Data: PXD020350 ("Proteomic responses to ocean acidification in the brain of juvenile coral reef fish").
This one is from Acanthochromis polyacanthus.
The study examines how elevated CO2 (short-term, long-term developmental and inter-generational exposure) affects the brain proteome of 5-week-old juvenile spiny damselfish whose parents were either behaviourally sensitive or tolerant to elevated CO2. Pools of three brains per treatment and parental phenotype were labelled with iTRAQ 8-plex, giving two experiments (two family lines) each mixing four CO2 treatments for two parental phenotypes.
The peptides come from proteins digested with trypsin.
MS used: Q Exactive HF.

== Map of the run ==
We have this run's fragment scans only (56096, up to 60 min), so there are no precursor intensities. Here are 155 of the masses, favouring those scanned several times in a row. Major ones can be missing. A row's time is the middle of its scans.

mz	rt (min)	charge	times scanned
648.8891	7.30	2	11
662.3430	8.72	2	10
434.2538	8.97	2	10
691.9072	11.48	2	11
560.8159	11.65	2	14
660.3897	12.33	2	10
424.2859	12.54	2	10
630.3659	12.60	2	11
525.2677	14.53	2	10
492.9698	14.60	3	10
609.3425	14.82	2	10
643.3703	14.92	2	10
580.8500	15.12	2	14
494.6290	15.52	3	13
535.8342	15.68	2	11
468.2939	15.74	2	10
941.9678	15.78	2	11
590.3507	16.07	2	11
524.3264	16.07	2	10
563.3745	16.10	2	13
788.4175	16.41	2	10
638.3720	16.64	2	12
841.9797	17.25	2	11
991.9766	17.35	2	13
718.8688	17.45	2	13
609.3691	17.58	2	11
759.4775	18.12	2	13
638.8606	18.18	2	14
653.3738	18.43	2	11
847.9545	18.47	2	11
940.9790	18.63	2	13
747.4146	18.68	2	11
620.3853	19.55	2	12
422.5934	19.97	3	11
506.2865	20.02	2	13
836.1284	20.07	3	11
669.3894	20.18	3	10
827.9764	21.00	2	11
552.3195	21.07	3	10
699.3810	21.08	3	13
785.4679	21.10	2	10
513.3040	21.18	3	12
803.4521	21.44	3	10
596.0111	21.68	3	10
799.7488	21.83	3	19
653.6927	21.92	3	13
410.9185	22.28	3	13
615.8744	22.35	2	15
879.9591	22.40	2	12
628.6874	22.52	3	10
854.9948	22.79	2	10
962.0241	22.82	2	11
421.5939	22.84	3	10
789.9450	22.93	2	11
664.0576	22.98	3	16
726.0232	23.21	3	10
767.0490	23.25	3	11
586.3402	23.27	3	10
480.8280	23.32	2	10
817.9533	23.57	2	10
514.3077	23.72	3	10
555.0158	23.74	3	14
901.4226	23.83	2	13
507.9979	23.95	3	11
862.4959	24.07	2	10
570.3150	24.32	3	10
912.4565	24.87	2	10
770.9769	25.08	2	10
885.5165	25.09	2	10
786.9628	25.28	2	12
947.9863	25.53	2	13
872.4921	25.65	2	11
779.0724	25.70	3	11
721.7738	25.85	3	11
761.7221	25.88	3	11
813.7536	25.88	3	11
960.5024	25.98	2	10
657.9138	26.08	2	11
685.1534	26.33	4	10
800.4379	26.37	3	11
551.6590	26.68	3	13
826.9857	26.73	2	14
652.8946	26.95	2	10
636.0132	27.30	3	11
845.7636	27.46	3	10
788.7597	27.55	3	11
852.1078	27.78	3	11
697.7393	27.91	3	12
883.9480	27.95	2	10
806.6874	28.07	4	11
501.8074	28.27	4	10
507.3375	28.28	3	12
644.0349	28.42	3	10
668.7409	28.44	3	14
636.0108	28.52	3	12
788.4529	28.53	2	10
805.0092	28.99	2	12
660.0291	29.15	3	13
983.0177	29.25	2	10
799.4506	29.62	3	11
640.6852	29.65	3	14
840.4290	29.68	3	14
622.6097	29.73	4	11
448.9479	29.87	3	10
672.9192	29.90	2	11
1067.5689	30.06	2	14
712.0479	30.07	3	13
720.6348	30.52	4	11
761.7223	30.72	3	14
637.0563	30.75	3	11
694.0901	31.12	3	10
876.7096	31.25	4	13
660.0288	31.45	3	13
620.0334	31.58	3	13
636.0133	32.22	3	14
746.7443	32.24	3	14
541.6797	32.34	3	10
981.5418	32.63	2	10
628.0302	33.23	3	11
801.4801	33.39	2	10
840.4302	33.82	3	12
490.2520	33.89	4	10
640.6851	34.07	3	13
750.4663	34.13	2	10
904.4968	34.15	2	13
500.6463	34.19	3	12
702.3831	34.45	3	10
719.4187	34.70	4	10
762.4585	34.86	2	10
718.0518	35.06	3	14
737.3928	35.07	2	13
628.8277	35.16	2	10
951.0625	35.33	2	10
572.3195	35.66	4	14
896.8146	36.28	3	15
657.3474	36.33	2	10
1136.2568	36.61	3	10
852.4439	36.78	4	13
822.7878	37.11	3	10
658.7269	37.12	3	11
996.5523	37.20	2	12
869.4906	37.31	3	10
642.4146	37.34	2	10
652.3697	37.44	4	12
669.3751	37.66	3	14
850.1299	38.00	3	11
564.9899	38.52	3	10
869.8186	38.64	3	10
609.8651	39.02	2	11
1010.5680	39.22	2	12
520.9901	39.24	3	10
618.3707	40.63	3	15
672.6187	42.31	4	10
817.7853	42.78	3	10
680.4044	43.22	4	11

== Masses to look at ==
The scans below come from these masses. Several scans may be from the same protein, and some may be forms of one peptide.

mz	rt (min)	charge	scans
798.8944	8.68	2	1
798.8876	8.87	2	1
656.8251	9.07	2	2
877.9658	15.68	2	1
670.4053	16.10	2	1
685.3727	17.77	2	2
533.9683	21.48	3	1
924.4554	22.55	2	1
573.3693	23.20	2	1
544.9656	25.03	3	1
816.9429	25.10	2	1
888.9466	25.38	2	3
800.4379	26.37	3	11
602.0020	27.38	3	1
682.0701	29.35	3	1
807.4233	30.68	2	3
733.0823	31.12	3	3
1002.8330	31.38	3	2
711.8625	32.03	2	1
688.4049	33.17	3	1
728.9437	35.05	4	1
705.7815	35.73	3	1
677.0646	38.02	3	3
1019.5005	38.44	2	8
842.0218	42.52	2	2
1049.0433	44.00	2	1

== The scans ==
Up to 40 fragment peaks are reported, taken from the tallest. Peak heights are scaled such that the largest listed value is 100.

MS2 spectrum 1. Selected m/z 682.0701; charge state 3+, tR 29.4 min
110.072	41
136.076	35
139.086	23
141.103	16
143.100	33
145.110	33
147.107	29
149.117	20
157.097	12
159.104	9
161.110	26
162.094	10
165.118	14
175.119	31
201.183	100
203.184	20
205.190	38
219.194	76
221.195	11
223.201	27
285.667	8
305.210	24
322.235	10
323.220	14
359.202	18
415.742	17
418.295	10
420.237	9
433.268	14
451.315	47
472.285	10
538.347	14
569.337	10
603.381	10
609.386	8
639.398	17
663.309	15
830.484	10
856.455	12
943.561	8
Peak assignments:
m/z 451.315: y1
m/z 538.347: y2
m/z 639.398: y3
m/z 285.667: b3++
m/z 359.202: b4++
m/z 830.484: b5
m/z 415.742: b5++
m/z 943.561: b6
m/z 472.285: b6++
m/z 110.072: immonium H
m/z 136.076: immonium Y
m/z 305.210: whole tag
Likeliest peptide: [iTRAQ8plex]-GHAFILVYSITSK[iTRAQ8plex]
Est. probability: 98%
Not ruled out: none
Source protein: DIRAS family, GTP-binding RAS-like 1b (A0A3Q1EAF0)

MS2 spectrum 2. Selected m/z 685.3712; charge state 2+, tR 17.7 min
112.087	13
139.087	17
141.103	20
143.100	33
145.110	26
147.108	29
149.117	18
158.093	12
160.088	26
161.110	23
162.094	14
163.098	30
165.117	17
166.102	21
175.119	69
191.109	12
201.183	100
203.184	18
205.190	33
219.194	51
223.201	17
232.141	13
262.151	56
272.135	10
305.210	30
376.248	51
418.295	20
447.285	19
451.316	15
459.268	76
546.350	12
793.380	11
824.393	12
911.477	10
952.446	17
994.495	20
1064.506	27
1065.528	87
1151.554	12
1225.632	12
Peak assignments:
m/z 175.119: y1
m/z 459.268: y4
m/z 824.393: y7
m/z 994.495: y9
m/z 376.248: b1
m/z 447.285: b2
m/z 546.350: b3
m/z 911.477: b6
m/z 158.093: y1-NH3
m/z 272.135: y2-NH3
m/z 112.087: immonium R-NH3
m/z 305.210: whole tag
Likeliest peptide: [iTRAQ8plex]-AAVSYDGLNR
Est. probability: 99%
Not ruled out: none
Source protein: Mammalian ependymin-related protein 1 (A0A3Q1GUC6)

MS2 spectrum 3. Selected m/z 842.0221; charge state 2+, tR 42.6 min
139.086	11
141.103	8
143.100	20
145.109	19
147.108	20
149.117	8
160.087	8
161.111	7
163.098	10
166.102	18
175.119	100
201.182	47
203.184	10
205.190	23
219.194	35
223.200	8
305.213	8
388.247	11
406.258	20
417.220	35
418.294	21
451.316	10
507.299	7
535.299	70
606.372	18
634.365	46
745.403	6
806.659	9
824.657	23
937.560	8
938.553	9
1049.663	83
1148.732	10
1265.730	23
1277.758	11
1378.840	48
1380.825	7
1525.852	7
Peak assignments:
m/z 175.119: y1
m/z 1049.663: y9
m/z 1148.732: y10
m/z 406.258: b1
m/z 535.299: b2
m/z 634.365: b3
m/z 507.299: a2
m/z 606.372: a3
m/z 305.213: whole tag
Likeliest peptide: [iTRAQ8plex]-TEVPPLLLILDR
Est. probability: 90%
Not ruled out: none
Source protein: Vacuolar protein sorting 45 homolog (A0A3Q1EHV9)

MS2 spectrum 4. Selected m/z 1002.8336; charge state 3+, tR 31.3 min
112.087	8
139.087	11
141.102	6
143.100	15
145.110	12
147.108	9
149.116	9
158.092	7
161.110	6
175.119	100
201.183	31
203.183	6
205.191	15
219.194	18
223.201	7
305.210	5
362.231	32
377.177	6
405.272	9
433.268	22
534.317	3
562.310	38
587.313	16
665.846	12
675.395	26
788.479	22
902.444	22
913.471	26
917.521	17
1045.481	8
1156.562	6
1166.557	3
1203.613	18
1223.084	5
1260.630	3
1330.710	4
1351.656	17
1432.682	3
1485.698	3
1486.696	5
Peak assignments:
m/z 175.119: y1
m/z 377.177: y3
m/z 587.313: y5
m/z 913.471: y8
m/z 665.846: y11++
m/z 902.444: y16++
m/z 1045.481: y19++
m/z 1166.557: y21++
m/z 1223.084: y22++
m/z 362.231: b1
m/z 433.268: b2
m/z 562.310: b3
m/z 675.395: b4
m/z 788.479: b5
m/z 917.521: b6
m/z 1203.613: b9
m/z 1260.630: b10
m/z 158.092: y1-NH3
m/z 1485.698: y13-NH3
m/z 405.272: a2
m/z 534.317: a3
m/z 112.087: immonium R-NH3
m/z 305.210: whole tag
m/z 1486.696: y13-NH3 isotope
Likeliest peptide: [iTRAQ8plex]-GAELLEGNDGMLGDNFRPTQPLSDR
Est. probability: 99%
Not ruled out: none
Source protein: Carbonic anhydrase-related protein (A0A3Q1ET36)

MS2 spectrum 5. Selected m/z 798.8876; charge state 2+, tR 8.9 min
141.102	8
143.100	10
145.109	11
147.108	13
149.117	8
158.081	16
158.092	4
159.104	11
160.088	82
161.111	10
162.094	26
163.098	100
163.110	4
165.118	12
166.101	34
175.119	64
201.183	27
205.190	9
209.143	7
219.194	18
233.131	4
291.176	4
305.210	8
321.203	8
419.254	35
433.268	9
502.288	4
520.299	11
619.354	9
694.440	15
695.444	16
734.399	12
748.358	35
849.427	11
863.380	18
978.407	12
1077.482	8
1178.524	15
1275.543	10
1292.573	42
Peak assignments:
m/z 175.119: y1
m/z 748.358: y7
m/z 863.380: y8
m/z 978.407: y9
m/z 1077.482: y10
m/z 1178.524: y11
m/z 419.254: b1
m/z 520.299: b2
m/z 734.399: b4
m/z 849.427: b5
m/z 158.092: y1-NH3
m/z 502.288: b2-H2O
m/z 305.210: whole tag
Likeliest peptide: [iTRAQ8plex]-NTVDDTGTQADR
Est. probability: 99%
Not ruled out: none
Source protein: Laminin subunit gamma-1 (A0A3Q1FYM6)

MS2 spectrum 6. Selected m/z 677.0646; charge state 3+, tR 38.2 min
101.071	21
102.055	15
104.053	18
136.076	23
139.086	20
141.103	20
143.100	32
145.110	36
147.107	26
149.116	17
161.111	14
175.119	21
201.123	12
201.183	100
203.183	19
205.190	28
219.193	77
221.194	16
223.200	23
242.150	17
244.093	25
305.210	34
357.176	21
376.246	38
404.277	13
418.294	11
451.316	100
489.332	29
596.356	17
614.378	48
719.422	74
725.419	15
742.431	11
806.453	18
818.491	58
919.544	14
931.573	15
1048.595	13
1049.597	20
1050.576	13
Peak assignments:
m/z 451.316: y1
m/z 614.378: y2
m/z 742.431: y3
m/z 376.246: b1
m/z 489.332: b2
m/z 719.422: b4
m/z 818.491: b5
m/z 931.573: b6
m/z 357.176: int(LQD)
m/z 101.071: immonium Q
m/z 102.055: immonium E
m/z 136.076: immonium Y
m/z 305.210: whole tag
Likeliest peptide: [iTRAQ8plex]-AITEVLQDLQYK[iTRAQ8plex]
Est. probability: 99%
Not ruled out: none
Source protein: Carbonic anhydrase-related protein (A0A3Q1ET36)

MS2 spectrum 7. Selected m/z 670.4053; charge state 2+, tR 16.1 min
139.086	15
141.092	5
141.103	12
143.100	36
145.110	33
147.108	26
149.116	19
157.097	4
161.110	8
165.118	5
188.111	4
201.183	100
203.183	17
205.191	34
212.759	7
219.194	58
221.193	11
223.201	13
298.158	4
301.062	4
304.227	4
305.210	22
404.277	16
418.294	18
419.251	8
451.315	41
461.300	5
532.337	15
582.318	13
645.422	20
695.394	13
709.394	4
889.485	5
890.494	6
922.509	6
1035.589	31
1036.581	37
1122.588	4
Peak assignments: no ion series assigned
Likeliest peptide: unidentified

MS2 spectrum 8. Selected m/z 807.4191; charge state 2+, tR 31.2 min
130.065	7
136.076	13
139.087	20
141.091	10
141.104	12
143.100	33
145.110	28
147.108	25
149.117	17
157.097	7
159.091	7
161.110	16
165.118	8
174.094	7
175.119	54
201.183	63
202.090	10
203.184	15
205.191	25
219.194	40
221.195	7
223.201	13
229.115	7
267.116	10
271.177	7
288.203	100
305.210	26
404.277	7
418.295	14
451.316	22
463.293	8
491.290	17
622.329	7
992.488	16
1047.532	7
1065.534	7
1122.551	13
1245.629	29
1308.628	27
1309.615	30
Peak assignments: no ion series assigned
Likeliest peptide: unknown

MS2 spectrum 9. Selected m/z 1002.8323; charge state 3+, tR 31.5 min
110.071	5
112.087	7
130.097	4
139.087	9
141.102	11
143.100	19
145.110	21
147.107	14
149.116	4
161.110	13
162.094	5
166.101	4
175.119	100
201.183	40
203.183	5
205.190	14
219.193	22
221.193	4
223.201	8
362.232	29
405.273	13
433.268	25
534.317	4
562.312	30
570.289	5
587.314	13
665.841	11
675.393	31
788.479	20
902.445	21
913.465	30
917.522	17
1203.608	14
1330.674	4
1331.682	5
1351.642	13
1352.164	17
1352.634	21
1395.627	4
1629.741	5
The same precursor as scan 4 and at about the same time. The peaks in common include that scan's b5, b6, b9, y1, y5, y8, y11++ and y16++.
Peak assignments:
m/z 175.119: y1
m/z 587.314: y5
m/z 913.465: y8
m/z 1330.674: y11
m/z 665.841: y11++
m/z 902.445: y16++
m/z 362.232: b1
m/z 433.268: b2
m/z 562.312: b3
m/z 675.393: b4
m/z 788.479: b5
m/z 917.522: b6
m/z 1203.608: b9
m/z 570.289: y5-NH3
m/z 405.273: a2
m/z 534.317: a3
m/z 112.087: immonium R-NH3
m/z 1331.682: y11 isotope
Likeliest peptide: [iTRAQ8plex]-GAELLEGNDGMLGDNFRPTQPLSDR
Est. probability: 90%
Not ruled out: none
Source protein: Carbonic anhydrase-related protein (A0A3Q1ET36)

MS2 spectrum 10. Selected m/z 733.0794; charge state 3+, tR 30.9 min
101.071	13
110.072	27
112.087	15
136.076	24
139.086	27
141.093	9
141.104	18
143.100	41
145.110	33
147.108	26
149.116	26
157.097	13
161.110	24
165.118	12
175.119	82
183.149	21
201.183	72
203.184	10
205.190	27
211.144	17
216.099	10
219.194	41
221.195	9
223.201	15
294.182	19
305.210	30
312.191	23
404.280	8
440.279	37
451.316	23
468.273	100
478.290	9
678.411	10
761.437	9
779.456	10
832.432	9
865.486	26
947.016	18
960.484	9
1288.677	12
Peak assignments:
m/z 175.119: y1
m/z 478.290: y3
m/z 865.486: y14++
m/z 468.273: b1
m/z 678.411: b3
m/z 779.456: b4
m/z 832.432: y6-NH3
m/z 960.484: y7-NH3
m/z 1288.677: y10-NH3
m/z 761.437: b4-H2O
m/z 440.279: a1
m/z 294.182: int(PLT-H2O)
m/z 312.191: int(PLT)
m/z 101.071: immonium Q
m/z 112.087: immonium R-NH3
m/z 136.076: immonium Y
m/z 305.210: whole tag
Likeliest peptide: [iTRAQ8plex]-YPLTISQLQIEEFRR
Est. probability: 90%
Not ruled out: none
Source protein: Carbonic anhydrase-related protein (A0A3Q1ET36)

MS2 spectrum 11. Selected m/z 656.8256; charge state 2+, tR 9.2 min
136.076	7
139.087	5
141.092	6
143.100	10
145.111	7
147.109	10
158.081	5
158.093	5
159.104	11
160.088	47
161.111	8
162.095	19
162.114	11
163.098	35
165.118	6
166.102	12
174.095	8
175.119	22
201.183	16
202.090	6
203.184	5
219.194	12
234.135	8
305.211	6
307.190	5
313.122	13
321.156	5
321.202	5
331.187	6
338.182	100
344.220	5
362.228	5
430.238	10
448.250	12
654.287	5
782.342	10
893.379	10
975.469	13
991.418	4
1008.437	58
Peak assignments:
m/z 175.119: y1
m/z 338.182: y2
m/z 654.287: y5
m/z 782.342: y6
m/z 975.469: b6
m/z 158.093: y1-NH3
m/z 321.156: y2-NH3
m/z 893.379: y7-H2O
m/z 136.076: immonium Y
m/z 305.211: whole tag
Likeliest peptide: [iTRAQ8plex]-PEQSNDYR
Est. probability: 99%
Not ruled out: none
Source protein: DIRAS family, GTP-binding RAS-like 1b (A0A3Q1EAF0)

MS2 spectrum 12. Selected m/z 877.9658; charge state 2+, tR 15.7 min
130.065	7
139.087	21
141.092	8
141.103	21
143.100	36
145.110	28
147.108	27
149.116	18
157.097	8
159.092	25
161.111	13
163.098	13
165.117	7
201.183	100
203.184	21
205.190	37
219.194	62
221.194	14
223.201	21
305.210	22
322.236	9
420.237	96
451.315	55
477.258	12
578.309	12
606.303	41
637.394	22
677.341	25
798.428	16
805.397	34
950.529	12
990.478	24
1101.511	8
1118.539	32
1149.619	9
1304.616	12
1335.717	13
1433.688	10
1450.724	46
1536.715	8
Peak assignments:
m/z 451.315: y1
m/z 637.394: y2
m/z 950.529: y5
m/z 1149.619: y7
m/z 1335.717: y9
m/z 420.237: b1
m/z 477.258: b2
m/z 606.303: b3
m/z 677.341: b4
m/z 805.397: b5
m/z 990.478: b7
m/z 1118.539: b8
m/z 1304.616: b9
m/z 1101.511: b8-NH3
m/z 578.309: a3
m/z 159.092: immonium W
m/z 305.210: whole tag
Likeliest peptide: [iTRAQ8plex]-DGEAQANQWK[iTRAQ8plex]
Est. probability: 99%
Not ruled out: none
Source protein: DIRAS family, GTP-binding RAS-like 1b (A0A3Q1EAF0)

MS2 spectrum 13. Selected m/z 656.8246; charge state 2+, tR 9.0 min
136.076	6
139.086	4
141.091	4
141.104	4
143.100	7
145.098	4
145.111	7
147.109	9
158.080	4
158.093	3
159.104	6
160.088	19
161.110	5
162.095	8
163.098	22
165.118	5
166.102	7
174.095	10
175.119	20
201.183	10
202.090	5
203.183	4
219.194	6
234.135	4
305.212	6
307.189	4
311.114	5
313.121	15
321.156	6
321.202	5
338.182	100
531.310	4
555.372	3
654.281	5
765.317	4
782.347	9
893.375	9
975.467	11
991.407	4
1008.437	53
Same precursor as scan 11 and at about the same time. The peaks in common include scan 11's b6, y1, y2, y5 and y6.
Peak assignments:
m/z 175.119: y1
m/z 338.182: y2
m/z 654.281: y5
m/z 782.347: y6
m/z 531.310: b2
m/z 975.467: b6
m/z 158.093: y1-NH3
m/z 321.156: y2-NH3
m/z 765.317: y6-NH3
m/z 893.375: y7-H2O
m/z 136.076: immonium Y
m/z 305.212: whole tag
Likeliest peptide: [iTRAQ8plex]-PEQSNDYR
Est. probability: 99%
Not ruled out: none
Source protein: DIRAS family, GTP-binding RAS-like 1b (A0A3Q1EAF0)

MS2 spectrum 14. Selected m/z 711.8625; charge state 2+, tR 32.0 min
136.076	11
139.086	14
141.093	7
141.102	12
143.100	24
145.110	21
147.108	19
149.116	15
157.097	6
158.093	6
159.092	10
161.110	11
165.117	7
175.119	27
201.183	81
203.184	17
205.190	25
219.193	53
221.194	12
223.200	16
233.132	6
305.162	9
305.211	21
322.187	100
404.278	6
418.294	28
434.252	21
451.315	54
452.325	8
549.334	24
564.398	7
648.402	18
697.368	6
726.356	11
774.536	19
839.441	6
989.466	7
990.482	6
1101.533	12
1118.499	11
Peak assignments:
m/z 175.119: y1
m/z 322.187: y2
m/z 697.368: y5
m/z 989.466: y7
m/z 434.252: b1
m/z 726.356: b3
m/z 839.441: b4
m/z 1101.533: b6
m/z 158.093: y1-NH3
m/z 305.162: y2-NH3
m/z 136.076: immonium Y
m/z 305.211: whole tag
Likeliest peptide: [iTRAQ8plex]-EYELFDFR
Est. probability: 99%
Not ruled out: none
Source protein: Vacuolar protein sorting 45 homolog (A0A3Q1EHV9)

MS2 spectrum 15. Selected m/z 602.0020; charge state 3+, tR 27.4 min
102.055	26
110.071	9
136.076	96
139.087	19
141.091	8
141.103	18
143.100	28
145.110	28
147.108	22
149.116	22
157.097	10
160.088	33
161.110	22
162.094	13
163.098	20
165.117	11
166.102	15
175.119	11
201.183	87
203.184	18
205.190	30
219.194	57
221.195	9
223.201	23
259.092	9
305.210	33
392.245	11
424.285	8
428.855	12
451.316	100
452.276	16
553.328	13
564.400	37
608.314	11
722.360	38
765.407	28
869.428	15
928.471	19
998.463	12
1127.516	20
Peak assignments:
m/z 451.316: y1
m/z 564.400: y2
m/z 392.245: b1
m/z 608.314: b3
m/z 722.360: b4
m/z 869.428: b5
m/z 998.463: b6
m/z 1127.516: b7
m/z 102.055: immonium E
m/z 305.210: whole tag
Likeliest peptide: [iTRAQ8plex]-SSENFEELLK[iTRAQ8plex]
Est. probability: 99%
Not ruled out: none
Source protein: Cellular retinoic acid-binding protein 1 (A0A3Q1G4L1)

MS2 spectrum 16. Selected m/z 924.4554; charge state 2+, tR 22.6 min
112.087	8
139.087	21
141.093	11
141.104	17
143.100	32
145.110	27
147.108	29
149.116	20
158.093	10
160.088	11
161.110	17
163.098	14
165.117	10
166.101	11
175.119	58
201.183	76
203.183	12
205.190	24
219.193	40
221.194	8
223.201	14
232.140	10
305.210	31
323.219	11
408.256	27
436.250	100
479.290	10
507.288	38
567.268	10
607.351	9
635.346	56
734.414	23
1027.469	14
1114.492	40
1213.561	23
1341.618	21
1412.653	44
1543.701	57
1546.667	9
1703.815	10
Peak assignments:
m/z 175.119: y1
m/z 232.140: y2
m/z 567.268: y5
m/z 1114.492: y11
m/z 1213.561: y12
m/z 1341.618: y13
m/z 1412.653: y14
m/z 436.250: b1
m/z 507.288: b2
m/z 635.346: b3
m/z 734.414: b4
m/z 158.093: y1-NH3
m/z 408.256: a1
m/z 479.290: a2
m/z 607.351: a3
m/z 112.087: immonium R-NH3
m/z 305.210: whole tag
Likeliest peptide: [iTRAQ8plex]-MAQVSTGSSQMGFGR
Est. probability: 99%
Not ruled out: none
Source protein: Epsin 2 (A0A3Q1EHY7)

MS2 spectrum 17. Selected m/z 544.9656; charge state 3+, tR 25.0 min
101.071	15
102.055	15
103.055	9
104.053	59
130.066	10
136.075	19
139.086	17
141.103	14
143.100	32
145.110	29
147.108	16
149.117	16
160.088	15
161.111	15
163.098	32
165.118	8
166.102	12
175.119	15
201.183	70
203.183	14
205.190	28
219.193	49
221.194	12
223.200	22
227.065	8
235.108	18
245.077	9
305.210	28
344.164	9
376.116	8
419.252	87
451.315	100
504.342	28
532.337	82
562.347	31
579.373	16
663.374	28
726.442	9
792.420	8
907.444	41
Peak assignments:
m/z 451.315: y1
m/z 579.373: y2
m/z 726.442: y3
m/z 419.252: b1
m/z 532.337: b2
m/z 663.374: b3
m/z 792.420: b4
m/z 907.444: b5
m/z 562.347: y2-NH3
m/z 504.342: a2
m/z 227.065: int(ED-H2O)
m/z 245.077: int(ED)
m/z 376.116: int(MED)
m/z 101.071: immonium Q
m/z 102.055: immonium E
m/z 104.053: immonium M
m/z 305.210: whole tag
Likeliest peptide: [iTRAQ8plex]-NLMEDFQK[iTRAQ8plex]
Est. probability: 99%
Not ruled out: none
Source protein: Vacuolar protein sorting 45 homolog (A0A3Q1EHV9)

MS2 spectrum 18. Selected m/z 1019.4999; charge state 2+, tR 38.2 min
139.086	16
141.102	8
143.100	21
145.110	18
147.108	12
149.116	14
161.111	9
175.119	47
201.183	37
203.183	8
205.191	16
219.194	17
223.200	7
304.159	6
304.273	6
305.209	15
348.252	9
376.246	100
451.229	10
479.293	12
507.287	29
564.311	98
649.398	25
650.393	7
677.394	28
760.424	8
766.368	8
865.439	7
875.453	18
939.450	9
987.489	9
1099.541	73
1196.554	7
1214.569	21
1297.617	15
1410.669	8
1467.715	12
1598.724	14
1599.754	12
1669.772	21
Peak assignments: no ion series assigned
Likeliest peptide: no peptide assigned
Some peaks fit a peptide that may have been co-isolated: [iTRAQ8plex]-AMGIM[Oxidation]NSFVSDIFER (2+, m/z 1019.01): y1 175.119, y2 304.159, y3 451.229, b2 507.287, b3 564.311, b4 677.394, y6 766.368, y7 865.439, y9 1099.541

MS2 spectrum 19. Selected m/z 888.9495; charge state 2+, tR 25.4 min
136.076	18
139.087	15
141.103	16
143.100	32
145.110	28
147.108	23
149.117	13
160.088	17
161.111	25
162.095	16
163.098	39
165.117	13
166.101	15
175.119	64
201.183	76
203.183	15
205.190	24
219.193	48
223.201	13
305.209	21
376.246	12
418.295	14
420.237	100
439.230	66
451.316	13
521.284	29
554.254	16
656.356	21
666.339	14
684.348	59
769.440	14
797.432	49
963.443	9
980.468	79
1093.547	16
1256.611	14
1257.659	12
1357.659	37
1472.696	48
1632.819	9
Peak assignments:
m/z 175.119: y1
m/z 439.230: y3
m/z 554.254: y4
m/z 980.468: y8
m/z 1093.547: y9
m/z 1256.611: y10
m/z 1357.659: y11
m/z 420.237: b1
m/z 521.284: b2
m/z 684.348: b3
m/z 797.432: b4
m/z 963.443: y8-NH3
m/z 666.339: b3-H2O
m/z 656.356: a3
m/z 769.440: a4
m/z 136.076: immonium Y
m/z 305.209: whole tag
Likeliest peptide: [iTRAQ8plex]-DTYIPTVEDTYR
Est. probability: 99%
Not ruled out: none
Source protein: DIRAS family, GTP-binding RAS-like 1b (A0A3Q1EAF0)

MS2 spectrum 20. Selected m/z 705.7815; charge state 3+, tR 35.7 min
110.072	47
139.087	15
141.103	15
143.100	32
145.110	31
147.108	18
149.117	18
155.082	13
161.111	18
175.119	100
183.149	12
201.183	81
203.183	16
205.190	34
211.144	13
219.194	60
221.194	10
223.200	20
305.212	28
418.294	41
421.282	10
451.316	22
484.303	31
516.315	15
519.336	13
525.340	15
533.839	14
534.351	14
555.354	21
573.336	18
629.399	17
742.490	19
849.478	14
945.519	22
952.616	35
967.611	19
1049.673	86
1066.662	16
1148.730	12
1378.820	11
Relative to scan 3, the neutral mass is about 432.29 Da heavier. Recurring here: scan 3's y1, y9 and y10. Moved by the same mass: that scan's b2 to 967.611 (b3 here), b3 to 1066.662 (b4 here).
Peak assignments:
m/z 175.119: y1
m/z 516.315: y4
m/z 629.399: y5
m/z 742.490: y6
m/z 952.616: y8
m/z 1049.673: y9
m/z 525.340: y9++
m/z 1148.730: y10
m/z 1378.820: y12
m/z 967.611: b3
m/z 484.303: b3++
m/z 1066.662: b4
m/z 533.839: b4++
m/z 421.282: int(PPLL)
m/z 305.212: whole tag
Likeliest peptide: [iTRAQ8plex]-K[iTRAQ8plex]TEVPPLLLILDR
Est. probability: 99%
Not ruled out: none
Source protein: Vacuolar protein sorting 45 homolog (A0A3Q1EHV9)

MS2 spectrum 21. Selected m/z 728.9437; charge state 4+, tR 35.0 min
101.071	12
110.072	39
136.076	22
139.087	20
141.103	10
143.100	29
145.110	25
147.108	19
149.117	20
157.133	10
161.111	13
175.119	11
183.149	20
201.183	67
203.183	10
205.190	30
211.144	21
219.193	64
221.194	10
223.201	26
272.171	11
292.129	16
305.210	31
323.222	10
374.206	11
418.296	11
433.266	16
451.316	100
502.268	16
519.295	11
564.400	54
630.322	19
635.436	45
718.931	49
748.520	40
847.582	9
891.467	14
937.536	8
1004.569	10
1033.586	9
Peak assignments:
m/z 451.316: y1
m/z 564.400: y2
m/z 635.436: y3
m/z 748.520: y4
m/z 847.582: y5
m/z 433.266: b1
m/z 891.467: b5
m/z 718.931: b7++
m/z 1033.586: b12++
m/z 374.206: int(PIY)
m/z 630.322: int(PIYQQ)
m/z 101.071: immonium Q
m/z 136.076: immonium Y
m/z 305.210: whole tag
Likeliest peptide: [iTRAQ8plex]-QSLEELK[iTRAQ8plex]PIYQQVLAIK[iTRAQ8plex]
Est. probability: 99%
Not ruled out: none
Source protein: DIRAS family, GTP-binding RAS-like 1b (A0A3Q1EAF0)

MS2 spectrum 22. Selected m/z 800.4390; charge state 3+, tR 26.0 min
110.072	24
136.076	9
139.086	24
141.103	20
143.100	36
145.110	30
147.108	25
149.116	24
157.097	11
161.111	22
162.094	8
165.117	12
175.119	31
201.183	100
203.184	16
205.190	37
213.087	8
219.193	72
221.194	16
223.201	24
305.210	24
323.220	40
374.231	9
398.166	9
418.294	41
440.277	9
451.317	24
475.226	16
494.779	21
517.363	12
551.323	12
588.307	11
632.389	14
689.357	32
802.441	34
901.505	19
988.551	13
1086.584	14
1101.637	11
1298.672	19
Peak assignments: no ion series assigned
Likeliest peptide: no reliable match

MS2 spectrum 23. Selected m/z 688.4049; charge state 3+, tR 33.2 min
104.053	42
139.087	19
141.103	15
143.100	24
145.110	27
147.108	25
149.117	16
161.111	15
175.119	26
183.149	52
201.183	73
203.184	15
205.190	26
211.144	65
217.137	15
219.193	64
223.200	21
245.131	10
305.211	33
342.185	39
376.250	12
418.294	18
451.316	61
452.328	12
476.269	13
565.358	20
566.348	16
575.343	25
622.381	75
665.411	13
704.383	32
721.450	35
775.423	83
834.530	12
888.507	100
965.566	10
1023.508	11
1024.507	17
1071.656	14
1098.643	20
Peak assignments:
m/z 451.316: y1
m/z 565.358: y2
m/z 622.381: y3
m/z 721.450: y4
m/z 834.530: y5
m/z 965.566: y6
m/z 476.269: b2
m/z 575.343: b3
m/z 704.383: b4
m/z 775.423: b5
m/z 888.507: b6
m/z 1098.643: b8
m/z 183.149: int(IP-CO)
m/z 211.144: int(IP)
m/z 217.137: int(IM-CO)
m/z 245.131: int(IM)
m/z 342.185: int(PIM)
m/z 104.053: immonium M
m/z 305.211: whole tag
Likeliest peptide: [iTRAQ8plex]-GNVEAIPIMLVGNK[iTRAQ8plex]
Est. probability: 90%
Not ruled out: none
Source protein: DIRAS family, GTP-binding RAS-like 1b (A0A3Q1EAF0)

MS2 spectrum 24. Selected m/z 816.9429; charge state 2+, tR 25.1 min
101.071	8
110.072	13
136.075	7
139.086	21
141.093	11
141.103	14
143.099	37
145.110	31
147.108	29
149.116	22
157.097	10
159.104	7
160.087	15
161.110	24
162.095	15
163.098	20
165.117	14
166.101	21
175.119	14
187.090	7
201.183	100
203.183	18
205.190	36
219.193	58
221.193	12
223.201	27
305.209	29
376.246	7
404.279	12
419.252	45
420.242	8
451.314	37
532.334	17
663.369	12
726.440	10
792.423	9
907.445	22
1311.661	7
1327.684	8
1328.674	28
The same neutral mass as scan 17, in a different charge state and at about the same time. Shared peaks include scan 17's b1, b2, b3, b4, b5, y1 and y3.
Peak assignments:
m/z 451.314: y1
m/z 726.440: y3
m/z 419.252: b1
m/z 532.334: b2
m/z 663.369: b3
m/z 792.423: b4
m/z 907.445: b5
m/z 101.071: immonium Q
m/z 305.209: whole tag
Likeliest peptide: [iTRAQ8plex]-NLMEDFQK[iTRAQ8plex]
Est. probability: 99%
Not ruled out: none
Source protein: Vacuolar protein sorting 45 homolog (A0A3Q1EHV9)

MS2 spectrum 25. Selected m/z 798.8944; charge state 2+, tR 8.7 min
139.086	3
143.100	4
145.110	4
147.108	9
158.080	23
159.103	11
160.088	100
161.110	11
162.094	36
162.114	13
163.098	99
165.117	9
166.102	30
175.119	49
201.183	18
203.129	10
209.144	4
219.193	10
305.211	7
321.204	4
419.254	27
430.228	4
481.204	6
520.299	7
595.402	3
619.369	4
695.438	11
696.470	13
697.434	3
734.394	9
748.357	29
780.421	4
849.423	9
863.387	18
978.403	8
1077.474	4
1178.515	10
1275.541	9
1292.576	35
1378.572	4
The same precursor as scan 5 and at about the same time. Recurring here: scan 5's b4, b5, y1, y7, y8, y9, y10 and y11.
Peak assignments:
m/z 175.119: y1
m/z 748.357: y7
m/z 863.387: y8
m/z 978.403: y9
m/z 1077.474: y10
m/z 1178.515: y11
m/z 419.254: b1
m/z 520.299: b2
m/z 619.369: b3
m/z 734.394: b4
m/z 849.423: b5
m/z 305.211: whole tag
Likeliest peptide: [iTRAQ8plex]-NTVDDTGTQADR
Est. probability: 99%
Not ruled out: none
Source protein: Laminin subunit gamma-1 (A0A3Q1FYM6)

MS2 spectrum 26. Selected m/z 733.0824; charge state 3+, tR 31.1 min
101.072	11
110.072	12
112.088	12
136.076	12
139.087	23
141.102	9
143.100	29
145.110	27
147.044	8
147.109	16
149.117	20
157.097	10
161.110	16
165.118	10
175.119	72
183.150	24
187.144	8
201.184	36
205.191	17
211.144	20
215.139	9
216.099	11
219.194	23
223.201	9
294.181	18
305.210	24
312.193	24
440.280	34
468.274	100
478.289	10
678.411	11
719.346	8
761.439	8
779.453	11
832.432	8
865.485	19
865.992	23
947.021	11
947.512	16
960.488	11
The same precursor as scan 10 and at about the same time. The peaks in common include that scan's b1, b3, b4, y1, y3 and y14++.
Peak assignments:
m/z 175.119: y1
m/z 478.289: y3
m/z 865.485: y14++
m/z 468.274: b1
m/z 678.411: b3
m/z 779.453: b4
m/z 719.346: y5-NH3
m/z 832.432: y6-NH3
m/z 960.488: y7-NH3
m/z 761.439: b4-H2O
m/z 440.280: a1
m/z 294.181: int(PLT-H2O)
m/z 312.193: int(PLT)
m/z 101.072: immonium Q
m/z 112.088: immonium R-NH3
m/z 136.076: immonium Y
m/z 305.210: whole tag
m/z 865.992: y14++ isotope
Likeliest peptide: [iTRAQ8plex]-YPLTISQLQIEEFRR
Est. probability: 90%
Not ruled out: none
Source protein: Carbonic anhydrase-related protein (A0A3Q1ET36)

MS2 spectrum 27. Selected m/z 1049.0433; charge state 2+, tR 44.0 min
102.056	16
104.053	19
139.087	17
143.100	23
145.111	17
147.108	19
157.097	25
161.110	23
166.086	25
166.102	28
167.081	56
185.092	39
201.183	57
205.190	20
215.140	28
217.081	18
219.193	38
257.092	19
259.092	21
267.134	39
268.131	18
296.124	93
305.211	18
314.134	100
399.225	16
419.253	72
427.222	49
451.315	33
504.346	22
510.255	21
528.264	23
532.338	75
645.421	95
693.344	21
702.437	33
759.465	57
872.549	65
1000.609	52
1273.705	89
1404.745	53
Peak assignments:
m/z 166.086: y1
m/z 267.134: y2
m/z 693.344: y6
m/z 419.253: b1
m/z 532.338: b2
m/z 645.421: b3
m/z 702.437: b4
m/z 759.465: b5
m/z 872.549: b6
m/z 1000.609: b7
m/z 1273.705: b10
m/z 1404.745: b11
m/z 504.346: a2
m/z 157.097: int(PS-CO)
m/z 167.081: int(PS-H2O)
m/z 185.092: int(PS)
m/z 215.140: int(LT)
m/z 217.081: int(TD)
m/z 296.124: int(PSE-H2O)
m/z 314.134: int(PSE)
m/z 528.264: int(PSELT)
m/z 102.056: immonium E
m/z 104.053: immonium M
m/z 305.211: whole tag
Likeliest peptide: [iTRAQ8plex]-NLLGGLQGTDMPSELTF
Est. probability: 99%
Not ruled out: none
Source protein: Glyoxylate reductase/hydroxypyruvate reductase (A0A3Q1FCC0)

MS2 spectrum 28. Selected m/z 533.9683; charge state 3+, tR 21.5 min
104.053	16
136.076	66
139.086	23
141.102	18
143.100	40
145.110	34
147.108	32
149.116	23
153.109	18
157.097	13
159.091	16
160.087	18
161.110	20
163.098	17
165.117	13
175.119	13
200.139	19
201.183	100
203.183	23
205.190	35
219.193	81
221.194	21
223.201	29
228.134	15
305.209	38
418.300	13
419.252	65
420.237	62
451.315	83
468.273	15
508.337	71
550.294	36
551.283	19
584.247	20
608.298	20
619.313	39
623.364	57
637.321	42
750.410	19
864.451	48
Peak assignments:
m/z 451.315: y1
m/z 508.337: y2
m/z 623.364: y3
m/z 419.252: b1
m/z 550.294: b2
m/z 637.321: b3
m/z 750.410: b4
m/z 864.451: b5
m/z 619.313: b3-H2O
m/z 104.053: immonium M
m/z 305.209: whole tag
Likeliest peptide: [iTRAQ8plex]-NMSLNIDGK[iTRAQ8plex]
Est. probability: 99%
Not ruled out: none
Source protein: DIRAS family, GTP-binding RAS-like 1b (A0A3Q1EAF0)

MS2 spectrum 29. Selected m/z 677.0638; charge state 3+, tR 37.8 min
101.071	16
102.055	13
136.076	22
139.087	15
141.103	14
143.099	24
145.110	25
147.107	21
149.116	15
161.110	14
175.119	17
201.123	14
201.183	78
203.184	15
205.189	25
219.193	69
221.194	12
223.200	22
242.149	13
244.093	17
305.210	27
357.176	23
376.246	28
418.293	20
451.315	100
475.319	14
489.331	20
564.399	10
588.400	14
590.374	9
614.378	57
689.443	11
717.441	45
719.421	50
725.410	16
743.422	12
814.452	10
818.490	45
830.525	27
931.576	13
The same precursor as scan 6 and at about the same time. Recurring here: that scan's b1, b2, b4, b5, b6, y1 and y2.
Peak assignments:
m/z 451.315: y1
m/z 614.378: y2
m/z 376.246: b1
m/z 489.331: b2
m/z 590.374: b3
m/z 719.421: b4
m/z 818.490: b5
m/z 931.576: b6
m/z 725.410: y3-NH3
m/z 357.176: int(LQD)
m/z 101.071: immonium Q
m/z 102.055: immonium E
m/z 136.076: immonium Y
m/z 305.210: whole tag
Likeliest peptide: [iTRAQ8plex]-AITEVLQDLQYK[iTRAQ8plex]
Est. probability: 99%
Not ruled out: none
Source protein: Carbonic anhydrase-related protein (A0A3Q1ET36)

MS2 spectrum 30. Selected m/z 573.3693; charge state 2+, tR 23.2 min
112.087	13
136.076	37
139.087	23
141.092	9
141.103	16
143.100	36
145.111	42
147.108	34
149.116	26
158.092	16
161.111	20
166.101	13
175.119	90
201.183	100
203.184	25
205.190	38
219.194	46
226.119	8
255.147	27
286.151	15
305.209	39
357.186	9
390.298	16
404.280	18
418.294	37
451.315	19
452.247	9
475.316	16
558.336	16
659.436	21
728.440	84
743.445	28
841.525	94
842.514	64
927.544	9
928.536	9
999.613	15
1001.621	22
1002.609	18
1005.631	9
Peak assignments:
m/z 175.119: y1
m/z 558.336: y5
m/z 728.440: y7
m/z 418.294: b1
m/z 475.316: b2
m/z 659.436: b4
m/z 158.092: y1-NH3
m/z 286.151: y2-NH3
m/z 357.186: y3-NH3
m/z 390.298: a1
m/z 112.087: immonium R-NH3
m/z 305.209: whole tag
Likeliest peptide: [iTRAQ8plex]-IGLAIAQR
Est. probability: 98%
Not ruled out: none
Source protein: Glyoxylate reductase/hydroxypyruvate reductase (A0A3Q1FCC0)

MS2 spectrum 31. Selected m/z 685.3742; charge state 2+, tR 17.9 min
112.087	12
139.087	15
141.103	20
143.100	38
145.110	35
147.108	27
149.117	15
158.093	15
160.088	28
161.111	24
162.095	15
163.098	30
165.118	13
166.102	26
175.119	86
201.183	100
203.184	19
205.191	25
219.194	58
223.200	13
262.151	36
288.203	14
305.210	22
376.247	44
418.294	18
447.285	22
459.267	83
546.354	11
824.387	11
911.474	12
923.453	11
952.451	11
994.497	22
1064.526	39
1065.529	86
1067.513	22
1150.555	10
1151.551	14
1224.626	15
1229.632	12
The same precursor as scan 2 and at about the same time. Recurring here: scan 2's b1, b2, b3, b6, y1, y4, y7 and y9.
Peak assignments:
m/z 175.119: y1
m/z 459.267: y4
m/z 824.387: y7
m/z 923.453: y8
m/z 994.497: y9
m/z 376.247: b1
m/z 447.285: b2
m/z 546.354: b3
m/z 911.474: b6
m/z 158.093: y1-NH3
m/z 112.087: immonium R-NH3
m/z 305.210: whole tag
Likeliest peptide: [iTRAQ8plex]-AAVSYDGLNR
Est. probability: 99%
Not ruled out: none
Source protein: Mammalian ependymin-related protein 1 (A0A3Q1GUC6)

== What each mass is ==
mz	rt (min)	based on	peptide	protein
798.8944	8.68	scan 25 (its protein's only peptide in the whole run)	[iTRAQ8plex]-NTVDDTGTQADR	Laminin subunit gamma-1 (A0A3Q1FYM6) (rests on one peptide)
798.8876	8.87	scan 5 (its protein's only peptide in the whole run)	[iTRAQ8plex]-NTVDDTGTQADR	Laminin subunit gamma-1 (A0A3Q1FYM6) (rests on one peptide)
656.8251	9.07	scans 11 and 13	[iTRAQ8plex]-PEQSNDYR	DIRAS family, GTP-binding RAS-like 1b (A0A3Q1EAF0)
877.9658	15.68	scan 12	[iTRAQ8plex]-DGEAQANQWK[iTRAQ8plex]	DIRAS family, GTP-binding RAS-like 1b (A0A3Q1EAF0)
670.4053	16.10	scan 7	unassigned	-
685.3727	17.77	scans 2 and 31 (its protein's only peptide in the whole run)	[iTRAQ8plex]-AAVSYDGLNR	Mammalian ependymin-related protein 1 (A0A3Q1GUC6) (rests on one peptide)
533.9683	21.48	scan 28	[iTRAQ8plex]-NMSLNIDGK[iTRAQ8plex]	DIRAS family, GTP-binding RAS-like 1b (A0A3Q1EAF0)
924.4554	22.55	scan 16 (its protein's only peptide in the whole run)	[iTRAQ8plex]-MAQVSTGSSQMGFGR	Epsin 2 (A0A3Q1EHY7) (rests on one peptide)
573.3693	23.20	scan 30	[iTRAQ8plex]-IGLAIAQR	Glyoxylate reductase/hydroxypyruvate reductase (A0A3Q1FCC0)
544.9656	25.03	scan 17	[iTRAQ8plex]-NLMEDFQK[iTRAQ8plex]	Vacuolar protein sorting 45 homolog (A0A3Q1EHV9)
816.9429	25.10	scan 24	[iTRAQ8plex]-NLMEDFQK[iTRAQ8plex]	Vacuolar protein sorting 45 homolog (A0A3Q1EHV9)
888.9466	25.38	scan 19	[iTRAQ8plex]-DTYIPTVEDTYR	DIRAS family, GTP-binding RAS-like 1b (A0A3Q1EAF0)
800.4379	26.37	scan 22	unassigned	-
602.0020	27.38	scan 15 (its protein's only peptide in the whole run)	[iTRAQ8plex]-SSENFEELLK[iTRAQ8plex]	Cellular retinoic acid-binding protein 1 (A0A3Q1G4L1) (rests on one peptide)
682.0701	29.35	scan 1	[iTRAQ8plex]-GHAFILVYSITSK[iTRAQ8plex]	DIRAS family, GTP-binding RAS-like 1b (A0A3Q1EAF0)
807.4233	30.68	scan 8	unassigned	-
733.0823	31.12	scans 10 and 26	[iTRAQ8plex]-YPLTISQLQIEEFRR	Carbonic anhydrase-related protein (A0A3Q1ET36)
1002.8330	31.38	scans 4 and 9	[iTRAQ8plex]-GAELLEGNDGMLGDNFRPTQPLSDR	Carbonic anhydrase-related protein (A0A3Q1ET36)
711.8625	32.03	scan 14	[iTRAQ8plex]-EYELFDFR	Vacuolar protein sorting 45 homolog (A0A3Q1EHV9)
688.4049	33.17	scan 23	[iTRAQ8plex]-GNVEAIPIMLVGNK[iTRAQ8plex]	DIRAS family, GTP-binding RAS-like 1b (A0A3Q1EAF0)
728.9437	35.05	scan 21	[iTRAQ8plex]-QSLEELK[iTRAQ8plex]PIYQQVLAIK[iTRAQ8plex]	DIRAS family, GTP-binding RAS-like 1b (A0A3Q1EAF0)
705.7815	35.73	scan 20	[iTRAQ8plex]-K[iTRAQ8plex]TEVPPLLLILDR	Vacuolar protein sorting 45 homolog (A0A3Q1EHV9)
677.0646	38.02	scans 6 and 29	[iTRAQ8plex]-AITEVLQDLQYK[iTRAQ8plex]	Carbonic anhydrase-related protein (A0A3Q1ET36)
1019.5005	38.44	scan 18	unassigned	-
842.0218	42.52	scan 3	[iTRAQ8plex]-TEVPPLLLILDR	Vacuolar protein sorting 45 homolog (A0A3Q1EHV9)
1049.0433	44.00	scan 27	[iTRAQ8plex]-NLLGGLQGTDMPSELTF	Glyoxylate reductase/hydroxypyruvate reductase (A0A3Q1FCC0)

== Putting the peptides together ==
- Scans 1, 11, 12, 13, 19, 21, 23 and 28: 7 peptides of DIRAS family, GTP-binding RAS-like 1b (A0A3Q1EAF0). These scans cover residues 2-9, 34-45, 79-122, 134-143 and 172-180 of its 198 residues.
- Scans 3, 14, 17, 20 and 24: 4 peptides of Vacuolar protein sorting 45 homolog (A0A3Q1EHV9). These scans cover residues 171-191 and 262-269 of its 345 residues.
- Scans 4, 6, 9, 10, 26 and 29: 3 peptides of Carbonic anhydrase-related protein (A0A3Q1ET36). These scans cover residues 173-184, 230-244 and 251-275 of its 282 residues.
- Scans 27 and 30: 2 peptides of Glyoxylate reductase/hydroxypyruvate reductase (A0A3Q1FCC0). These scans cover residues 165-172 and 312-328 of its 328 residues.